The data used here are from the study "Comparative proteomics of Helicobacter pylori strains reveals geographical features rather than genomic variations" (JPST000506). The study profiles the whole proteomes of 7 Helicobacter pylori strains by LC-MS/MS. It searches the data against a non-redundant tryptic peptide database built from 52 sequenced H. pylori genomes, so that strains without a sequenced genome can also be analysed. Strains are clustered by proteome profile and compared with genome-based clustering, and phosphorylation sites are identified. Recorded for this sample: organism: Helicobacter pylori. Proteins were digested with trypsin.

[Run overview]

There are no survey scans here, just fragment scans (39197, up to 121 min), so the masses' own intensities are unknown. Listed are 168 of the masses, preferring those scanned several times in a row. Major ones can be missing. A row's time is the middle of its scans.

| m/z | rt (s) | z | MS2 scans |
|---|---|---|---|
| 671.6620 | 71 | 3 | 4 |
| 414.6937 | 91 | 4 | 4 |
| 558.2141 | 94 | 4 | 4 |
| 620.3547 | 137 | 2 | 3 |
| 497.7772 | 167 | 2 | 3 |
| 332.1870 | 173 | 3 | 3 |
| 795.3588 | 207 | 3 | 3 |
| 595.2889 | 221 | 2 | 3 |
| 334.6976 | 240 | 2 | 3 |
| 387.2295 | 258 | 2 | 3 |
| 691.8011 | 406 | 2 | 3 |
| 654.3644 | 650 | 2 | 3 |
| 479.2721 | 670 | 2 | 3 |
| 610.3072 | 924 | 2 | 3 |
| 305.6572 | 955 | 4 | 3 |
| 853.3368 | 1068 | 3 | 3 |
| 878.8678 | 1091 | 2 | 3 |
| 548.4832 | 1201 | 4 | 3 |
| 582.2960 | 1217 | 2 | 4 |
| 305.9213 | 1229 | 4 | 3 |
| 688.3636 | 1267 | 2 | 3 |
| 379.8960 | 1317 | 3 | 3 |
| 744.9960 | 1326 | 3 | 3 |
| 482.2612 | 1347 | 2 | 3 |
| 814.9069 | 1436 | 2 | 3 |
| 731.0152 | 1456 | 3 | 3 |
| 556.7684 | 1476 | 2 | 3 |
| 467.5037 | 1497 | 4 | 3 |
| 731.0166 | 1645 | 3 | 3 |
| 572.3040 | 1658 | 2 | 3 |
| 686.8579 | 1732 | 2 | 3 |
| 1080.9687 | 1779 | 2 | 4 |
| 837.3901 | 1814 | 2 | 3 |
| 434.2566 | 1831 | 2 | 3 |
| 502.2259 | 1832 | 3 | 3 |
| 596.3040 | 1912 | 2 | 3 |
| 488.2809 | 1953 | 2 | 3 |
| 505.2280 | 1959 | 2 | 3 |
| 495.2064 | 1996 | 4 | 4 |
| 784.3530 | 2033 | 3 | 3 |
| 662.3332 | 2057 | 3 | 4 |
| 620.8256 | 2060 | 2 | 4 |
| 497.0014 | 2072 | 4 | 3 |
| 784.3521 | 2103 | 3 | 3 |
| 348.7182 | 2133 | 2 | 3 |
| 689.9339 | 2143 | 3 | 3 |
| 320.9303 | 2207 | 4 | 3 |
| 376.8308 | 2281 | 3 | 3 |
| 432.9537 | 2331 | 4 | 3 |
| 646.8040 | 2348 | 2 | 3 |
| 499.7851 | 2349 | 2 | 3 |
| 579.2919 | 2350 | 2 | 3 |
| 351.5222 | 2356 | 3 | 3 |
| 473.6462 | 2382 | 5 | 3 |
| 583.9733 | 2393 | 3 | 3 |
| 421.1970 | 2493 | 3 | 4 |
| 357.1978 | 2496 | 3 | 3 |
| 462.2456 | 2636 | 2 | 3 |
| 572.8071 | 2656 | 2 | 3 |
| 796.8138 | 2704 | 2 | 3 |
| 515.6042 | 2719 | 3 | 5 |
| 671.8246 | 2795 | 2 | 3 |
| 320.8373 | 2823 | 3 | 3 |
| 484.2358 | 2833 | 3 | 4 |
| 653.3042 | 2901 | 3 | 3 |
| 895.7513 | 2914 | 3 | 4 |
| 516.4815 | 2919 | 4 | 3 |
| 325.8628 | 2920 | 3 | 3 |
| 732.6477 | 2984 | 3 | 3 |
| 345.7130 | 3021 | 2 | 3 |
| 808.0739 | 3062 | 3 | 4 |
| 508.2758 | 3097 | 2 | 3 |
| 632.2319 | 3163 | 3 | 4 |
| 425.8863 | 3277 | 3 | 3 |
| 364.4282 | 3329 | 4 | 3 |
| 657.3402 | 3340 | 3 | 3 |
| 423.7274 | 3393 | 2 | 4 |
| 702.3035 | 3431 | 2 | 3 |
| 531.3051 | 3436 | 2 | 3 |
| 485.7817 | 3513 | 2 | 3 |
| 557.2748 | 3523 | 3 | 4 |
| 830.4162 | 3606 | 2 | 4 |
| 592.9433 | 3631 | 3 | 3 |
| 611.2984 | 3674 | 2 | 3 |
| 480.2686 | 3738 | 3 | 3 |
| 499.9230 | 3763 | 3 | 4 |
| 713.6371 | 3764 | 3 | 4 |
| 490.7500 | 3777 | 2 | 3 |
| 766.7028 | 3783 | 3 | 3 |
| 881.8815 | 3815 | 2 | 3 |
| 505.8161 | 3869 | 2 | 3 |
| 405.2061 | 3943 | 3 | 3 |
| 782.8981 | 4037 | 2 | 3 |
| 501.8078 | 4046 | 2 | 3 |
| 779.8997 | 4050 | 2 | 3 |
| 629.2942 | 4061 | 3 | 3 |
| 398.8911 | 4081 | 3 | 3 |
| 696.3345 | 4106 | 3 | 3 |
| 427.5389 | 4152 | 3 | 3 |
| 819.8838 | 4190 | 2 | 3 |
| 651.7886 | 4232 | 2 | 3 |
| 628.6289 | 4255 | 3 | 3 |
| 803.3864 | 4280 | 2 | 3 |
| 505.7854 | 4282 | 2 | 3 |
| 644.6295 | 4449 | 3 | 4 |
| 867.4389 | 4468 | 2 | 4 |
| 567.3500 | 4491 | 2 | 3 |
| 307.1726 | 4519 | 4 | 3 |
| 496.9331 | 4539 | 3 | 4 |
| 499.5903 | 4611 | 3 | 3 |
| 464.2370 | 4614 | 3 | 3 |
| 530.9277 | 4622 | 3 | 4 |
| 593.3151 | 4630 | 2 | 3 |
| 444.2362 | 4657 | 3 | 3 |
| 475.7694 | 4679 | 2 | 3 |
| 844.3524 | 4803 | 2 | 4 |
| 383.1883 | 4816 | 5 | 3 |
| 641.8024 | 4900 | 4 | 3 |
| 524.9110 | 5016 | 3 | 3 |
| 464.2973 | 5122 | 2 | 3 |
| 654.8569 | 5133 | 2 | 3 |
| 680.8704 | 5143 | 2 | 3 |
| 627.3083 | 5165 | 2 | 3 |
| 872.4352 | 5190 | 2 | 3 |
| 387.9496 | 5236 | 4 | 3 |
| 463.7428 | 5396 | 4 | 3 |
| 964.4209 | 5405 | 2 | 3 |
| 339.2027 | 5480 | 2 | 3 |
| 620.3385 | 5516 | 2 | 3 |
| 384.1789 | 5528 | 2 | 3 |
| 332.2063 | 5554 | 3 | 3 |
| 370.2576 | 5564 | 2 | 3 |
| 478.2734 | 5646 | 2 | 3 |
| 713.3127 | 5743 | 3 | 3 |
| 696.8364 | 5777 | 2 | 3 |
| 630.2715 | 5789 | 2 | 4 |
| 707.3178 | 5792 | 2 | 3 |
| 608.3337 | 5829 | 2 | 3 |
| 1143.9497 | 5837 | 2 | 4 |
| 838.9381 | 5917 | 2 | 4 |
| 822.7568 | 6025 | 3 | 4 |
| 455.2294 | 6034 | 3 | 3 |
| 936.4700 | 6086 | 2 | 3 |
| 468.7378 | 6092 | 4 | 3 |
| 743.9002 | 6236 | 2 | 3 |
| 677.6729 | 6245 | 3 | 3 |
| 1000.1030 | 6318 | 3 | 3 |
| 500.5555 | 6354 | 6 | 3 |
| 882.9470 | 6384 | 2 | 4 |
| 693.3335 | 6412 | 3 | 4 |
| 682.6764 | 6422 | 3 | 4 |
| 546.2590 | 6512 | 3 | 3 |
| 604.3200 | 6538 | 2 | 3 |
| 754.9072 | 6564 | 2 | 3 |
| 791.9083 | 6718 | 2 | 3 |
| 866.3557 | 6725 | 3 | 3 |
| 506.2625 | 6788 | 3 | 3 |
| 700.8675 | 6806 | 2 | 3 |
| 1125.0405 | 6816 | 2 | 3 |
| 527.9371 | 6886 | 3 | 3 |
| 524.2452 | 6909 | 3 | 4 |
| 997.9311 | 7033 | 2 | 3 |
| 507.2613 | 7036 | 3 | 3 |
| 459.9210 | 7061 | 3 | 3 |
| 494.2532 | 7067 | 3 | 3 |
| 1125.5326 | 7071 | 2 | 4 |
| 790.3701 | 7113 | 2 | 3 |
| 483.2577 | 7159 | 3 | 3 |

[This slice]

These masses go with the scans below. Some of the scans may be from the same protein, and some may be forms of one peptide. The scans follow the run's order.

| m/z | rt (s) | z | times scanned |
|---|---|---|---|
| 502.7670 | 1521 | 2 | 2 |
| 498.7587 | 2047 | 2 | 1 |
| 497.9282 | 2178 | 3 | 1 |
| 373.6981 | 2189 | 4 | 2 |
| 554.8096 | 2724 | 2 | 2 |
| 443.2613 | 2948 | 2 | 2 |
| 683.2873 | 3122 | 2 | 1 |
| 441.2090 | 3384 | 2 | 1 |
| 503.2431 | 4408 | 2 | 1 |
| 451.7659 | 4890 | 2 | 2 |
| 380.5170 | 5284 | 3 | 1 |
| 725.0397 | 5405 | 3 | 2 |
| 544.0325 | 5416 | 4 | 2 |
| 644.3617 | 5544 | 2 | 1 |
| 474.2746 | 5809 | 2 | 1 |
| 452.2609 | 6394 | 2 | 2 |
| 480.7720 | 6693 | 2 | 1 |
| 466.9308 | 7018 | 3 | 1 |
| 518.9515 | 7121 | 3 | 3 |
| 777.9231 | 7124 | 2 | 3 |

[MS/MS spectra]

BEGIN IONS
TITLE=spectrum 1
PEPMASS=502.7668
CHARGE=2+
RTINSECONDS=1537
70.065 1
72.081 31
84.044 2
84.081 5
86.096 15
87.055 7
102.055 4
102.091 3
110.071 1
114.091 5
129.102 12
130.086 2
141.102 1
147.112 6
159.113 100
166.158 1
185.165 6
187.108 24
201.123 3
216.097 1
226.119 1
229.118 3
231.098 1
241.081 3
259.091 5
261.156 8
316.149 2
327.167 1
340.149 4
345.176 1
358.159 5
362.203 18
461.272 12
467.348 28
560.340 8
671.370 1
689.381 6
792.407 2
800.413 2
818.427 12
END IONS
Candidate peptides:
  SVEEVVTNK (very strong)
Fragment matches: 72.081 Imm-V; 84.044 Imm-E-H2O; 84.081 Imm-K-NH3; 87.055 Imm-N; 102.055 Imm-E; 129.102 y1-H2O; 130.086 y1-NH3; 147.112 y1; 159.113 a2; 187.108 b2; 201.123 int VT; 216.097 int TN; 229.118 int VE; 231.098 int EE-CO; 241.081 int EE-H2O; 259.091 int EE; 261.156 y2; 316.149 b3; 340.149 int VEE-H2O; 345.176 y3-NH3; 358.159 int VEE; 362.203 y3; 461.272 y4; 560.340 y5; 671.370 y6-H2O; 689.381 y6; 800.413 y7-H2O; 818.427 y7

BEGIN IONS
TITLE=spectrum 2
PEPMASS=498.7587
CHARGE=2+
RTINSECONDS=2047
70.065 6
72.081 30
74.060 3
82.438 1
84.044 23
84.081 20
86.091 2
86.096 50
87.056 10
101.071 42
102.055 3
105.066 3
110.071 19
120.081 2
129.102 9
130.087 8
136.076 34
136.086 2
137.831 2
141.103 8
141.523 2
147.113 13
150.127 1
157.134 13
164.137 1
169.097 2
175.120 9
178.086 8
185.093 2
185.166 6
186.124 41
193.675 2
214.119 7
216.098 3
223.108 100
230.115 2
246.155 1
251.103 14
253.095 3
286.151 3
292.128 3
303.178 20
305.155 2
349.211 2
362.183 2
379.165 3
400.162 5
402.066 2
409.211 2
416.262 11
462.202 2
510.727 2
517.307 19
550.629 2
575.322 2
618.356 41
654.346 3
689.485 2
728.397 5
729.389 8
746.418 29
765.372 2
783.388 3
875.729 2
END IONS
Candidate peptides:
  SYQTTLGAR (very strong)
Fragment matches: 74.060 Imm-T; 84.044 Imm-Q-NH3; 86.096 Imm-L/I; 101.071 Imm-Q; 136.076 Imm-Y; 175.120 y1; 223.108 a2; 230.115 int QT; 246.155 y2; 251.103 b2; 286.151 y3-NH3; 292.128 int YQ; 303.178 y3; 379.165 b3; 416.262 y4; 462.202 b4-H2O; 517.307 y5; 618.356 y6; 728.397 y7-H2O; 729.389 y7-NH3; 746.418 y7

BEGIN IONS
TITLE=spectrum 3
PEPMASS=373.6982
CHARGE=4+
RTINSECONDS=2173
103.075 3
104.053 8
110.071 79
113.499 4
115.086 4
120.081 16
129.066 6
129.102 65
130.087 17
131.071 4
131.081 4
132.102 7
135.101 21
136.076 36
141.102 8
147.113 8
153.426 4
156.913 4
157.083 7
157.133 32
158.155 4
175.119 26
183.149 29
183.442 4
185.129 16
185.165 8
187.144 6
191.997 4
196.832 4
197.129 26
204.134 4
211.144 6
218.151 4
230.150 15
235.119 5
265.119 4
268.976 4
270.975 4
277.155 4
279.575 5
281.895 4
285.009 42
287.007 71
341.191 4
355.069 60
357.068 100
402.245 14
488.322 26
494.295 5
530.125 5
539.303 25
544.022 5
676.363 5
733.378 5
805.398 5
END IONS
Candidate peptides:
  IAPLYEEHHQVR (weak)
  IAPIYEEHHQVR (weak)
The sequence fits with Ile and with Leu.
Fragment matches, taking the likeliest candidate: 110.071 Imm-H; 136.076 Imm-Y; 157.133 a2; 175.119 y1; 185.129 b2; 402.245 y3; 539.303 y4; 676.363 y5; 805.398 y6

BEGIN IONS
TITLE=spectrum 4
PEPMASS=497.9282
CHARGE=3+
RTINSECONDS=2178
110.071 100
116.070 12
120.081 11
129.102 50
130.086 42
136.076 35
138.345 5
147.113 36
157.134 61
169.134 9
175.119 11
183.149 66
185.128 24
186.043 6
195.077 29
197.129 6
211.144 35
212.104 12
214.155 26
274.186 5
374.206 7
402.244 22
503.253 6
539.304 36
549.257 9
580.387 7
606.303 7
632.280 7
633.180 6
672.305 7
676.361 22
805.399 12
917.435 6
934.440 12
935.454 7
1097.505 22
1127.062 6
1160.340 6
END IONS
Candidate peptides:
  IAPLYEEHHQVR (weak)
  IAPIYEEHHQVR (weak)
The sequence fits with Ile and with Leu.
Fragment matches, taking the likeliest candidate: 110.071 Imm-H; 136.076 Imm-Y; 157.134 a2; 175.119 y1; 183.149 int PL-CO; 185.128 b2; 211.144 int PL; 274.186 y2; 374.206 int PLY; 402.244 y3; 539.304 y4; 549.257 y8++; 676.361 y5; 805.399 y6; 917.435 y7-NH3; 934.440 y7; 935.454 b8-H2O; 1097.505 y8

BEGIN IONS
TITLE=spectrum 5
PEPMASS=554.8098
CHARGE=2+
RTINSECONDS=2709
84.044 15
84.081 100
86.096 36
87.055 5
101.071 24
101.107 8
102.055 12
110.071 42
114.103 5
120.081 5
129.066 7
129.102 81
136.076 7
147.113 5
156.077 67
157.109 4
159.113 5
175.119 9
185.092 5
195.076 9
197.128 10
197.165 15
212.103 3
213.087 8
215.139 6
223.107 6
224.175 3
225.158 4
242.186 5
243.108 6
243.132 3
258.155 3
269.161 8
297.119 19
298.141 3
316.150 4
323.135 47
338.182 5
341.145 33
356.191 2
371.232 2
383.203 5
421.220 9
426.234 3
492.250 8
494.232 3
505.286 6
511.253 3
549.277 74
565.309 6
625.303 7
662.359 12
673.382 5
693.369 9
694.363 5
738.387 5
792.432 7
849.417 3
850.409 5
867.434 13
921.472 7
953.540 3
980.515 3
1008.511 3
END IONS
Candidate peptides:
  KIELNQNLH (very strong)
Fragment matches: 84.044 Imm-E-H2O; 84.081 Imm-K-NH3; 86.096 Imm-L/I; 87.055 Imm-N; 101.071 Imm-Q; 101.107 a1; 102.055 Imm-E; 110.071 Imm-H; 156.077 y1; 224.175 b2-H2O; 225.158 b2-NH3; 242.186 b2; 269.161 y2; 356.191 int LNQ; 371.232 b3; 383.203 y3; 494.232 y4-NH3; 625.303 y5; 738.387 y6; 849.417 y7-H2O; 850.409 y7-NH3; 867.434 y7; 953.540 b8; 980.515 y8

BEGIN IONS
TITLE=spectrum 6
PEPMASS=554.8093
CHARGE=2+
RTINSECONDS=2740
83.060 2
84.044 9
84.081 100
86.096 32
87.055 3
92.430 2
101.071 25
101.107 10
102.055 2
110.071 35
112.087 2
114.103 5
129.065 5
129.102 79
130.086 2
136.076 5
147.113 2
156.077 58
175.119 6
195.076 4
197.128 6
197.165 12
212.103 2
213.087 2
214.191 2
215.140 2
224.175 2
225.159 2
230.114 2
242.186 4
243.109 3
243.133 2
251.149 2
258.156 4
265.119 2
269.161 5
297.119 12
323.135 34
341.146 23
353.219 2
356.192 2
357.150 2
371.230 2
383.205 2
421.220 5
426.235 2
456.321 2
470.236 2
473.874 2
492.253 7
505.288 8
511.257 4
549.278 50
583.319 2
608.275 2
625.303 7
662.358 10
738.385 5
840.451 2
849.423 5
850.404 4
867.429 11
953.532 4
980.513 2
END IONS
The same precursor as scan 5. Shared peaks include scan 5's b8, y1, y2, y3, y5, y6, y7 and y8.
Candidate peptides:
  KIELNQNLH (very strong)
Fragment matches: 84.044 Imm-E-H2O; 84.081 Imm-K-NH3; 86.096 Imm-L/I; 87.055 Imm-N; 101.071 Imm-Q; 101.107 a1; 102.055 Imm-E; 110.071 Imm-H; 156.077 y1; 214.191 a2; 224.175 b2-H2O; 225.159 b2-NH3; 242.186 b2; 251.149 y2-H2O; 269.161 y2; 353.219 b3-H2O; 356.192 int LNQ; 357.150 int NQN; 371.230 b3; 383.205 y3; 470.236 int LNQN; 511.257 y4; 608.275 y5-NH3; 625.303 y5; 738.385 y6; 840.451 b7; 849.423 y7-H2O; 850.404 y7-NH3; 867.429 y7; 953.532 b8; 980.513 y8

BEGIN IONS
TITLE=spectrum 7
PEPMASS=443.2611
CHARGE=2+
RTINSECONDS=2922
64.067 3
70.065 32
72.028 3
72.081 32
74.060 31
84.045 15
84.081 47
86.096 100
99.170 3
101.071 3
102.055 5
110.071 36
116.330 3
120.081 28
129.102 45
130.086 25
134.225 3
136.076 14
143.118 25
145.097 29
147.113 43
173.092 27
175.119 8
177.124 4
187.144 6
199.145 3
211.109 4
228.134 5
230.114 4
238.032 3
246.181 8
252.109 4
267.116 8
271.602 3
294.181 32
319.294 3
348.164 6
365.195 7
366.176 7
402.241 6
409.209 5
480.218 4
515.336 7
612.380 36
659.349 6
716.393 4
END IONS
Candidate peptides:
  TATPLLNR (strong)
Fragment matches: 70.065 Imm-P; 74.060 a1; 86.096 Imm-L/I; 145.097 a2; 173.092 b2; 175.119 y1; 402.241 y3; 515.336 y4; 612.380 y5

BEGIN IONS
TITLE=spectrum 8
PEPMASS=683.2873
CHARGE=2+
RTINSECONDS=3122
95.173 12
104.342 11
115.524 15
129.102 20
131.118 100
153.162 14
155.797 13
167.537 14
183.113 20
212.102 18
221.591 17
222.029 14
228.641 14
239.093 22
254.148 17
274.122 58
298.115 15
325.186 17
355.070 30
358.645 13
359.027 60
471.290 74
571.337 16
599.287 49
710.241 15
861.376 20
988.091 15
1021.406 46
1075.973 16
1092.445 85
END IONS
Candidate peptides:
  LC[Carbamidomethyl]AC[Carbamidomethyl]FDGEHTR (strong)
Fragment matches: 274.122 b2; 599.287 y5; 861.376 y7; 1021.406 y8; 1092.445 y9

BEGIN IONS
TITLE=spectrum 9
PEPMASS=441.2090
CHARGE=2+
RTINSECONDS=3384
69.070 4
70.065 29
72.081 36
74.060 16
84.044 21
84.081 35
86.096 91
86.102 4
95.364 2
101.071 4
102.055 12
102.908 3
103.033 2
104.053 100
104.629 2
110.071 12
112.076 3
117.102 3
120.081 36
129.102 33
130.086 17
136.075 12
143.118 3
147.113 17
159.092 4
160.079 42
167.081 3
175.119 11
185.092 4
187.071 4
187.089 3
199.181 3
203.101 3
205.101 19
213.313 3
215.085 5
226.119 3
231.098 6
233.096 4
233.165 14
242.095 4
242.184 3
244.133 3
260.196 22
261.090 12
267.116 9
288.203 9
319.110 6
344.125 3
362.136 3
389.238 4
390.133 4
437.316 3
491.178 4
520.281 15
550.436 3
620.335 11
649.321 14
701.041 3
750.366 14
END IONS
Candidate peptides:
  MTEMELK (very strong)
Fragment matches: 74.060 Imm-T; 84.044 Imm-E-H2O; 84.081 Imm-K-NH3; 86.096 Imm-L/I; 102.055 Imm-E; 104.053 Imm-M; 129.102 y1-H2O; 130.086 y1-NH3; 147.113 y1; 203.101 int TE-CO; 205.101 a2; 215.085 b2-H2O; 231.098 int TE; 233.096 b2; 242.184 y2-H2O; 260.196 y2; 261.090 int EM; 344.125 b3-H2O; 362.136 b3; 389.238 y3; 390.133 int EME; 491.178 int TEME; 520.281 y4; 649.321 y5; 750.366 y6

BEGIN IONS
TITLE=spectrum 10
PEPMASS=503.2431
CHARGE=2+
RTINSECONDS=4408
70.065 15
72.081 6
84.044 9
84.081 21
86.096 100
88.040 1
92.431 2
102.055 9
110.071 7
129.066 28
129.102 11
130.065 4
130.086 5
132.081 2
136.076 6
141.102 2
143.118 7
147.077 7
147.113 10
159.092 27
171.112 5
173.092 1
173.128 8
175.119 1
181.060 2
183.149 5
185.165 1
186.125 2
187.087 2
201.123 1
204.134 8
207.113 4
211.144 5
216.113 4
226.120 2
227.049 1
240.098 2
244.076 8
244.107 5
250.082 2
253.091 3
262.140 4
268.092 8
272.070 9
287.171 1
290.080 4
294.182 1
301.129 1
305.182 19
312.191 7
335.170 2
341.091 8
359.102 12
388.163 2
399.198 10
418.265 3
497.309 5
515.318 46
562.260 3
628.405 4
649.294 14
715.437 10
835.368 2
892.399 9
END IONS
Candidate peptides:
  LGWSYHDK (very strong)
Fragment matches: 84.081 Imm-K-NH3; 86.096 Imm-L/I; 88.040 Imm-D; 110.071 Imm-H; 129.102 y1-H2O; 130.086 y1-NH3; 136.076 Imm-Y; 143.118 a2; 147.113 y1; 159.092 Imm-W; 171.112 b2; 262.140 y2; 388.163 int SYH; 399.198 y3; 562.260 y4; 649.294 y5; 835.368 y6; 892.399 y7
Further peaks fit a co-eluting peptide: EC[Carbamidomethyl]SLPLTGK/2 at m/z 502.76, with 204.134 y2; 290.080 b2; 305.182 y3; 418.265 y4; 515.318 y5; 628.405 y6; 715.437 y7

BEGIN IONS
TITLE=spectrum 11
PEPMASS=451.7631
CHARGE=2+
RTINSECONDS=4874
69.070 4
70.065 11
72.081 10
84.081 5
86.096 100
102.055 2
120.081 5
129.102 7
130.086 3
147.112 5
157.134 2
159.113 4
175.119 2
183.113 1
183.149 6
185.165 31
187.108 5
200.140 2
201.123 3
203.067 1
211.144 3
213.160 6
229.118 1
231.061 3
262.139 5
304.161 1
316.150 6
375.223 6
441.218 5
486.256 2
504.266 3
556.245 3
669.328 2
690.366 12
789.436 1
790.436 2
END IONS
Candidate peptides:
  IVSVELDK (strong)
Fragment matches: 72.081 Imm-V; 84.081 Imm-K-NH3; 86.096 Imm-L/I; 102.055 Imm-E; 129.102 y1-H2O; 130.086 y1-NH3; 147.112 y1; 159.113 int VS-CO; 185.165 a2; 187.108 int VS; 201.123 int VE-CO; 213.160 b2; 229.118 int VE; 262.139 y2; 316.150 int SVE; 375.223 y3; 486.256 y4-H2O; 504.266 y4; 690.366 y6; 789.436 y7

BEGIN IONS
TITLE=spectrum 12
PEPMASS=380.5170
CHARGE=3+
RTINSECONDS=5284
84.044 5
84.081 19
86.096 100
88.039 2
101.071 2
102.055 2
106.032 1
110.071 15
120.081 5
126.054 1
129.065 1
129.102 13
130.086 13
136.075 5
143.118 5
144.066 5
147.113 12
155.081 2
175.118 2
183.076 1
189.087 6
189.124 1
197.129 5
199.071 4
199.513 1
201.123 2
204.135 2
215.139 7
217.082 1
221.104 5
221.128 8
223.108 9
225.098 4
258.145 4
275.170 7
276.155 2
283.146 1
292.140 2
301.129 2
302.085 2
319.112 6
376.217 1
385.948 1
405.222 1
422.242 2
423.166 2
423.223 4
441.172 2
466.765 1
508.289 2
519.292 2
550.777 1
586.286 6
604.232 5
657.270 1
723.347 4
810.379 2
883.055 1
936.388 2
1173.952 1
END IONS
Candidate peptides:
  IDTSHYFEK (very strong)
Fragment matches: 84.044 Imm-E-H2O; 84.081 Imm-K-NH3; 86.096 Imm-L/I; 88.039 Imm-D; 102.055 Imm-E; 110.071 Imm-H; 120.081 Imm-F; 129.102 y1-H2O; 130.086 y1-NH3; 136.075 Imm-Y; 147.113 y1; 189.087 int TS; 199.071 int DT-H2O; 201.123 a2; 217.082 int DT; 225.098 int SH; 258.145 y2-H2O; 276.155 y2; 301.129 int HY; 423.223 y3; 441.172 int DTSH; 586.286 y4; 723.347 y5; 810.379 y6

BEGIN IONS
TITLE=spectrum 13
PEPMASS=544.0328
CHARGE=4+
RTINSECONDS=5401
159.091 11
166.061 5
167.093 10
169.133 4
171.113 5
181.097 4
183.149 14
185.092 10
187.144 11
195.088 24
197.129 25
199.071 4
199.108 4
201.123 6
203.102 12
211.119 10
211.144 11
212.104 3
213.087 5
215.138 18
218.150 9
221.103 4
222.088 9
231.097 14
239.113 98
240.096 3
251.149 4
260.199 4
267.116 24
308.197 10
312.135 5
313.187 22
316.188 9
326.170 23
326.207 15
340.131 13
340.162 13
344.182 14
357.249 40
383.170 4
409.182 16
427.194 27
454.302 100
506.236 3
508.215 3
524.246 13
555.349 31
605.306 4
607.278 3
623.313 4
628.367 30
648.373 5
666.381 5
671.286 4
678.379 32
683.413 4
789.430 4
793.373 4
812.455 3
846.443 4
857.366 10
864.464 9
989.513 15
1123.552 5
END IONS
Candidate peptides:
  THTSPVQIHTMQEQTPPIK (very strong)
Fragment matches: 169.133 int PV-CO; 171.113 int TP-CO; 181.097 int TP-H2O; 183.149 int PI-CO; 185.092 int SP; 197.129 int PV; 199.108 int TP; 211.119 a2; 211.144 int PI; 221.103 b2-H2O; 239.113 b2; 251.149 int IH; 260.199 y2; 308.197 int PPI; 340.162 b3; 357.249 y3; 409.182 b4-H2O; 427.194 b4; 454.302 y4; 506.236 b5-H2O; 524.246 b5; 555.349 y5; 605.306 b6-H2O; 623.313 b6; 666.381 y6-NH3; 683.413 y6; 812.455 y7; 846.443 b8-H2O; 864.464 b8

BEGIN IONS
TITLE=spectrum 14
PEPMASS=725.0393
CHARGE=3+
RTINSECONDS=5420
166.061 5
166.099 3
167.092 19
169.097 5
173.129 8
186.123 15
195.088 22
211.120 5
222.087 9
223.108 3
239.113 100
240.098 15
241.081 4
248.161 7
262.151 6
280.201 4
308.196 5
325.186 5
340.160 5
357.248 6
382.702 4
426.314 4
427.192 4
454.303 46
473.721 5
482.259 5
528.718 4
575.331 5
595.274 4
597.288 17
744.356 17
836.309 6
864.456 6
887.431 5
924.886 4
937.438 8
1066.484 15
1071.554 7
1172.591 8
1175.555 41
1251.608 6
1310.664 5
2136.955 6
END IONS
Same neutral mass as scan 13, at another charge and at about the same time. Shared peaks include that scan's b2, b3, b4, b8, y3 and y4.
Candidate peptides:
  THTSPVQIHTMQEQTPPIK (strong)
Fragment matches: 211.120 a2; 239.113 b2; 308.196 int PPI; 325.186 int PVQ; 340.160 b3; 357.248 y3; 427.192 b4; 454.303 y4; 575.331 int PVQIH; 864.456 b8; 1071.554 y9; 1172.591 y10

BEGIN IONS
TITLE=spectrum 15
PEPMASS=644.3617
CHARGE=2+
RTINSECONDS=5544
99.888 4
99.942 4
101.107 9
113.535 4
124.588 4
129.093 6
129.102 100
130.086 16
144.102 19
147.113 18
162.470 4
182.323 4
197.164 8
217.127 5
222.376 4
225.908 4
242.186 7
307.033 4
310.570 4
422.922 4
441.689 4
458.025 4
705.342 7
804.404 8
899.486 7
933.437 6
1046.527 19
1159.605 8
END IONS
Candidate peptides:
  KLLEVNSDLEK (very strong)
Fragment matches: 101.107 a1; 129.102 y1-H2O; 130.086 y1-NH3; 147.113 y1; 242.186 b2; 705.342 y6; 804.404 y7; 899.486 b8; 933.437 y8; 1046.527 y9; 1159.605 y10

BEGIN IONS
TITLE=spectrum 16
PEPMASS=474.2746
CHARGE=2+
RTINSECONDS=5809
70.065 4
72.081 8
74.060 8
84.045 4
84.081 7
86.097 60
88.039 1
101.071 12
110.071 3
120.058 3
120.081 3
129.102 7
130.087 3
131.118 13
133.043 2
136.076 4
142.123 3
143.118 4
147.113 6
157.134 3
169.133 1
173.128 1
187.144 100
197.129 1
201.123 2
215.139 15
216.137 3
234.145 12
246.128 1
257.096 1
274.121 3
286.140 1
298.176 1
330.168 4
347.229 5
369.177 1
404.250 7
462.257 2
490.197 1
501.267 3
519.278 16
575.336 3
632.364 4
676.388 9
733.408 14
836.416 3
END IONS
Candidate peptides:
  LTTLKDEK (strong)
Fragment matches: 74.060 Imm-T; 84.045 Imm-E-H2O; 84.081 Imm-K-NH3; 86.097 Imm-L/I; 88.039 Imm-D; 129.102 y1-H2O; 130.087 y1-NH3; 147.113 y1; 187.144 a2; 197.129 b2-H2O; 215.139 b2; 298.176 b3-H2O; 501.267 y4-H2O; 519.278 y4; 632.364 y5; 733.408 y6

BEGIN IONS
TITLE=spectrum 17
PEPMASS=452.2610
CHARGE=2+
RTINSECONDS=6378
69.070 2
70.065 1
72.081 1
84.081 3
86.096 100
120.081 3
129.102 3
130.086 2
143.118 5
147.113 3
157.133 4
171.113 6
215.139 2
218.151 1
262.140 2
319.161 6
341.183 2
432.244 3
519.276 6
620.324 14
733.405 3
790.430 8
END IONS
Candidate peptides:
  LGITSLGDK (very strong)
Fragment matches: 84.081 Imm-K-NH3; 86.096 Imm-L/I; 129.102 y1-H2O; 130.086 y1-NH3; 143.118 a2; 147.113 y1; 171.113 b2; 215.139 int IT; 262.140 y2; 319.161 y3; 432.244 y4; 519.276 y5; 620.324 y6; 733.405 y7; 790.430 y8

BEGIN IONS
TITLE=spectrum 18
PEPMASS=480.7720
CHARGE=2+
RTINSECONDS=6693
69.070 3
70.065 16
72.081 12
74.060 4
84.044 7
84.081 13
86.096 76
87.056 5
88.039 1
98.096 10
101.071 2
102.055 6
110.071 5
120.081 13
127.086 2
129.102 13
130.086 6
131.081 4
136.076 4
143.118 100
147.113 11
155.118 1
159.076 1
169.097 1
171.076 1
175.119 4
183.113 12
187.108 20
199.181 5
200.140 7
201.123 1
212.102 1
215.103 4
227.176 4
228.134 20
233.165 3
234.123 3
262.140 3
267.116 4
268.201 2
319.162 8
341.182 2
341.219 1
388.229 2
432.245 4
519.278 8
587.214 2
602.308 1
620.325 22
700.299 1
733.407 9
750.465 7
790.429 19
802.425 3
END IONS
Relative to scan 17, the neutral mass is about 57.02 Da heavier. The peaks in common include that scan's y1, y2, y3, y4, y5, y6, y7 and y8. Moved by the same mass: scan 17's b2 to 228.134.
Candidate peptides:
  [Carbamidomethyl]-LGITSLGDK (strong)
Fragment matches: 74.060 Imm-T; 84.081 Imm-K-NH3; 86.096 Imm-L/I; 88.039 Imm-D; 129.102 y1-H2O; 130.086 y1-NH3; 143.118 a1; 147.113 y1; 183.113 int SL-H2O; 200.140 a2; 201.123 int SL; 228.134 b2; 262.140 y2; 319.162 y3; 341.219 b3; 432.245 y4; 519.278 y5; 620.325 y6; 733.407 y7; 790.429 y8

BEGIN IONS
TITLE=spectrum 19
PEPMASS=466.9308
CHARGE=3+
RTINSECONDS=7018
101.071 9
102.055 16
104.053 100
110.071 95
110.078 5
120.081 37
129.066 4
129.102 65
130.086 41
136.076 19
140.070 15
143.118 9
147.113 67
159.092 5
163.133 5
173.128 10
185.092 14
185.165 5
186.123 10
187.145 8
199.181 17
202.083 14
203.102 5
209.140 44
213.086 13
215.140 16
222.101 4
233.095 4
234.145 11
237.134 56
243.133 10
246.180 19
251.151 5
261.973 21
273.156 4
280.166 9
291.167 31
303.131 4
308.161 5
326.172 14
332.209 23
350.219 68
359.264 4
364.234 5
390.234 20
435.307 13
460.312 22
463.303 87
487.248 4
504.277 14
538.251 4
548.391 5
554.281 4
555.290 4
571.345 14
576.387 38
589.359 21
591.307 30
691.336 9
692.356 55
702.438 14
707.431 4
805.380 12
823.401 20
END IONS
Candidate peptides:
  HVILIMTSNVGSK (very strong)
Fragment matches: 104.053 Imm-M; 110.071 Imm-H; 129.102 y1-H2O; 130.086 y1-NH3; 147.113 y1; 202.083 int SN; 209.140 a2; 233.095 int MT; 234.145 y2; 237.134 b2; 273.156 y3-H2O; 291.167 y3; 303.131 int TSN; 332.209 b3-H2O; 350.219 b3; 390.234 y4; 435.307 a4; 463.303 b4; 487.248 y5-NH3; 504.277 y5; 548.391 a5; 576.387 b5; 591.307 y6; 692.356 y7; 707.431 b6; 805.380 y8-H2O; 823.401 y8

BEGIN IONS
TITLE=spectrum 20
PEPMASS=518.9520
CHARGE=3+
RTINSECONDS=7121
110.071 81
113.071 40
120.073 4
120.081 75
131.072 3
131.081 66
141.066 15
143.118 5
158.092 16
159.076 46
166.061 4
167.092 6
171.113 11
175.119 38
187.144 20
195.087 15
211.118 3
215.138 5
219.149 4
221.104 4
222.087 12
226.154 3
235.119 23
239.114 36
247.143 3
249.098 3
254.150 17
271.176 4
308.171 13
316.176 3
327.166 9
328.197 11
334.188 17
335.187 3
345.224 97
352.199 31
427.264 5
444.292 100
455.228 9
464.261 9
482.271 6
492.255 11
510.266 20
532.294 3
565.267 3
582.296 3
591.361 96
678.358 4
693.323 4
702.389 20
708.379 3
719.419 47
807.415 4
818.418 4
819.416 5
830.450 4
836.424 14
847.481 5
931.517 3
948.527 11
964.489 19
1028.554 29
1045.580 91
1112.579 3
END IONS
Candidate peptides:
  GTLTHPTQQFVGLR (very strong)
Fragment matches: 110.071 Imm-H; 120.081 Imm-F; 131.081 a2; 141.066 b2-H2O; 143.118 int GL-CO; 158.092 y1-NH3; 159.076 b2; 171.113 int GL; 175.119 y1; 187.144 int TL-CO; 211.118 int TH-CO; 215.138 int TL; 219.149 int FV-CO; 221.104 int TH-H2O; 235.119 int HP; 239.114 int TH; 247.143 int FV; 254.150 b3-H2O; 271.176 y2-NH3; 327.166 int PTQ; 328.197 y3-NH3; 334.188 int LTH-H2O; 345.224 y3; 352.199 int LTH; 427.264 y4-NH3; 444.292 y4; 455.228 int PTQQ; 482.271 a5; 492.255 b5-H2O; 510.266 b5; 591.361 y5; 702.389 y6-NH3; 719.419 y6; 818.418 b8-H2O; 830.450 y7-NH3; 836.424 b8; 847.481 y7; 948.527 y8; 964.489 b9; 1028.554 y9-NH3; 1045.580 y9

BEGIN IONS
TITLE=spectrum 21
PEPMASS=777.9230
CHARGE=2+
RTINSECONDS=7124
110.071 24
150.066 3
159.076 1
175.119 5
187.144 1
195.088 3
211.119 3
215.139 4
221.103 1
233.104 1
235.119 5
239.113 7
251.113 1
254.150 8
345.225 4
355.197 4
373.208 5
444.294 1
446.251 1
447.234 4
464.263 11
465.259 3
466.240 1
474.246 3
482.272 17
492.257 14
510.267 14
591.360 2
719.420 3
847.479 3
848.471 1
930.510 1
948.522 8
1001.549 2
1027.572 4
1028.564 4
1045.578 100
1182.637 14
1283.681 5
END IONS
The same neutral mass as scan 20, at another charge and at about the same time. Shared peaks include that scan's y1, y3, y4, y5, y6, y7, y8 and y9.
Candidate peptides:
  GTLTHPTQQFVGLR (very strong)
Fragment matches: 110.071 Imm-H; 159.076 b2; 175.119 y1; 187.144 int TL-CO; 211.119 int TH-CO; 215.139 int TL; 221.103 int TH-H2O; 235.119 int HP; 239.113 int TH; 254.150 b3-H2O; 345.225 y3; 355.197 b4-H2O; 373.208 b4; 444.294 y4; 482.272 a5; 492.257 b5-H2O; 510.267 b5; 591.360 y5; 719.420 y6; 847.479 y7; 930.510 y8-H2O; 948.522 y8; 1027.572 y9-H2O; 1045.578 y9; 1182.637 y10; 1283.681 y11

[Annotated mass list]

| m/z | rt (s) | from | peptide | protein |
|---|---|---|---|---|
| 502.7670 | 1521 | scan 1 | SVEEVVTNK | fliL |
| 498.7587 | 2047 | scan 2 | SYQTTLGAR | Chaperone protein ClpB (A0AAW8XIA8) |
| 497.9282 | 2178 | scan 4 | IAPLYEEHHQVR (I or L uncertain) | Chaperone protein ClpB (A0AAW8XIA8) |
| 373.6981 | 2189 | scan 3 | IAPLYEEHHQVR (I or L uncertain) | Chaperone protein ClpB (A0AAW8XIA8) |
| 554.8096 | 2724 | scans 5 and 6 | KIELNQNLH | dapD |
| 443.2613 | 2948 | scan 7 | TATPLLNR | R.Pab1 family restriction endonuclease (A0AAW9KS01) |
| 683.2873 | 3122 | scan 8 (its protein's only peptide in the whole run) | LC[Carbamidomethyl]AC[Carbamidomethyl]FDGEHTR | Nucleotidyl transferase AbiEii/AbiGii toxin family protein (A0A3G1LWR5) (rests on one peptide) |
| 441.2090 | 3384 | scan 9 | MTEMELK | DUF1882 domain-containing protein (A0A1A9H603) |
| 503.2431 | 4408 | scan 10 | LGWSYHDK | gltX |
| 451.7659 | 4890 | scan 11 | IVSVELDK | Chaperone protein ClpB (A0AAW8XIA8) |
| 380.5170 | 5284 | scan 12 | IDTSHYFEK | DUF1882 domain-containing protein (A0A1A9H603) |
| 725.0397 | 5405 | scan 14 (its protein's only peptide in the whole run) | THTSPVQIHTMQEQTPPIK | pheS (rests on one peptide) |
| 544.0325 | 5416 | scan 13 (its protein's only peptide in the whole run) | THTSPVQIHTMQEQTPPIK | pheS (rests on one peptide) |
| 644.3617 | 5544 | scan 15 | KLLEVNSDLEK | a variant or close relative of dapD |
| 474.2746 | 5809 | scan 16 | LTTLKDEK | R.Pab1 family restriction endonuclease (A0AAW9KS01) |
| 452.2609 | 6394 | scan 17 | LGITSLGDK | cjaA |
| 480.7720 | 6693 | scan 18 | [Carbamidomethyl]-LGITSLGDK | cjaA |
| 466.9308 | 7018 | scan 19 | HVILIMTSNVGSK | Chaperone protein ClpB (A0AAW8XIA8) |
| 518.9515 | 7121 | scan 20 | GTLTHPTQQFVGLR | 2-oxoacid:ferredoxin oxidoreductase subunit alpha (A0ABD7CCW7) |
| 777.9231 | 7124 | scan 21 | GTLTHPTQQFVGLR | 2-oxoacid:ferredoxin oxidoreductase subunit alpha (A0ABD7CCW7) |

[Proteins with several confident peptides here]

- Scans 2, 3, 4, 11 and 19: 4 peptides of Chaperone protein ClpB (RGC53_04475, A0AAW8XIA8). These scans cover residues 351-362, 586-598, 646-653 and 679-687 of its 741 residues.
- Scans 5, 6 and 15: 2 peptides of 2,3,4,5-tetrahydropyridine-2,6-dicarboxylate N-succinyltransferase (dapD, O25343) or of its close relatives.
- Scans 7 and 16: 2 peptides of R.Pab1 family restriction endonuclease (RGC63_03290, A0AAW9KS01). These scans cover residues 72-79 and 196-203 of its 251 residues.
- Scans 9 and 12: 2 peptides of DUF1882 domain-containing protein (DB721_00815, A0A1A9H603). These scans cover residues 1-7 and 11-19 of its 180 residues.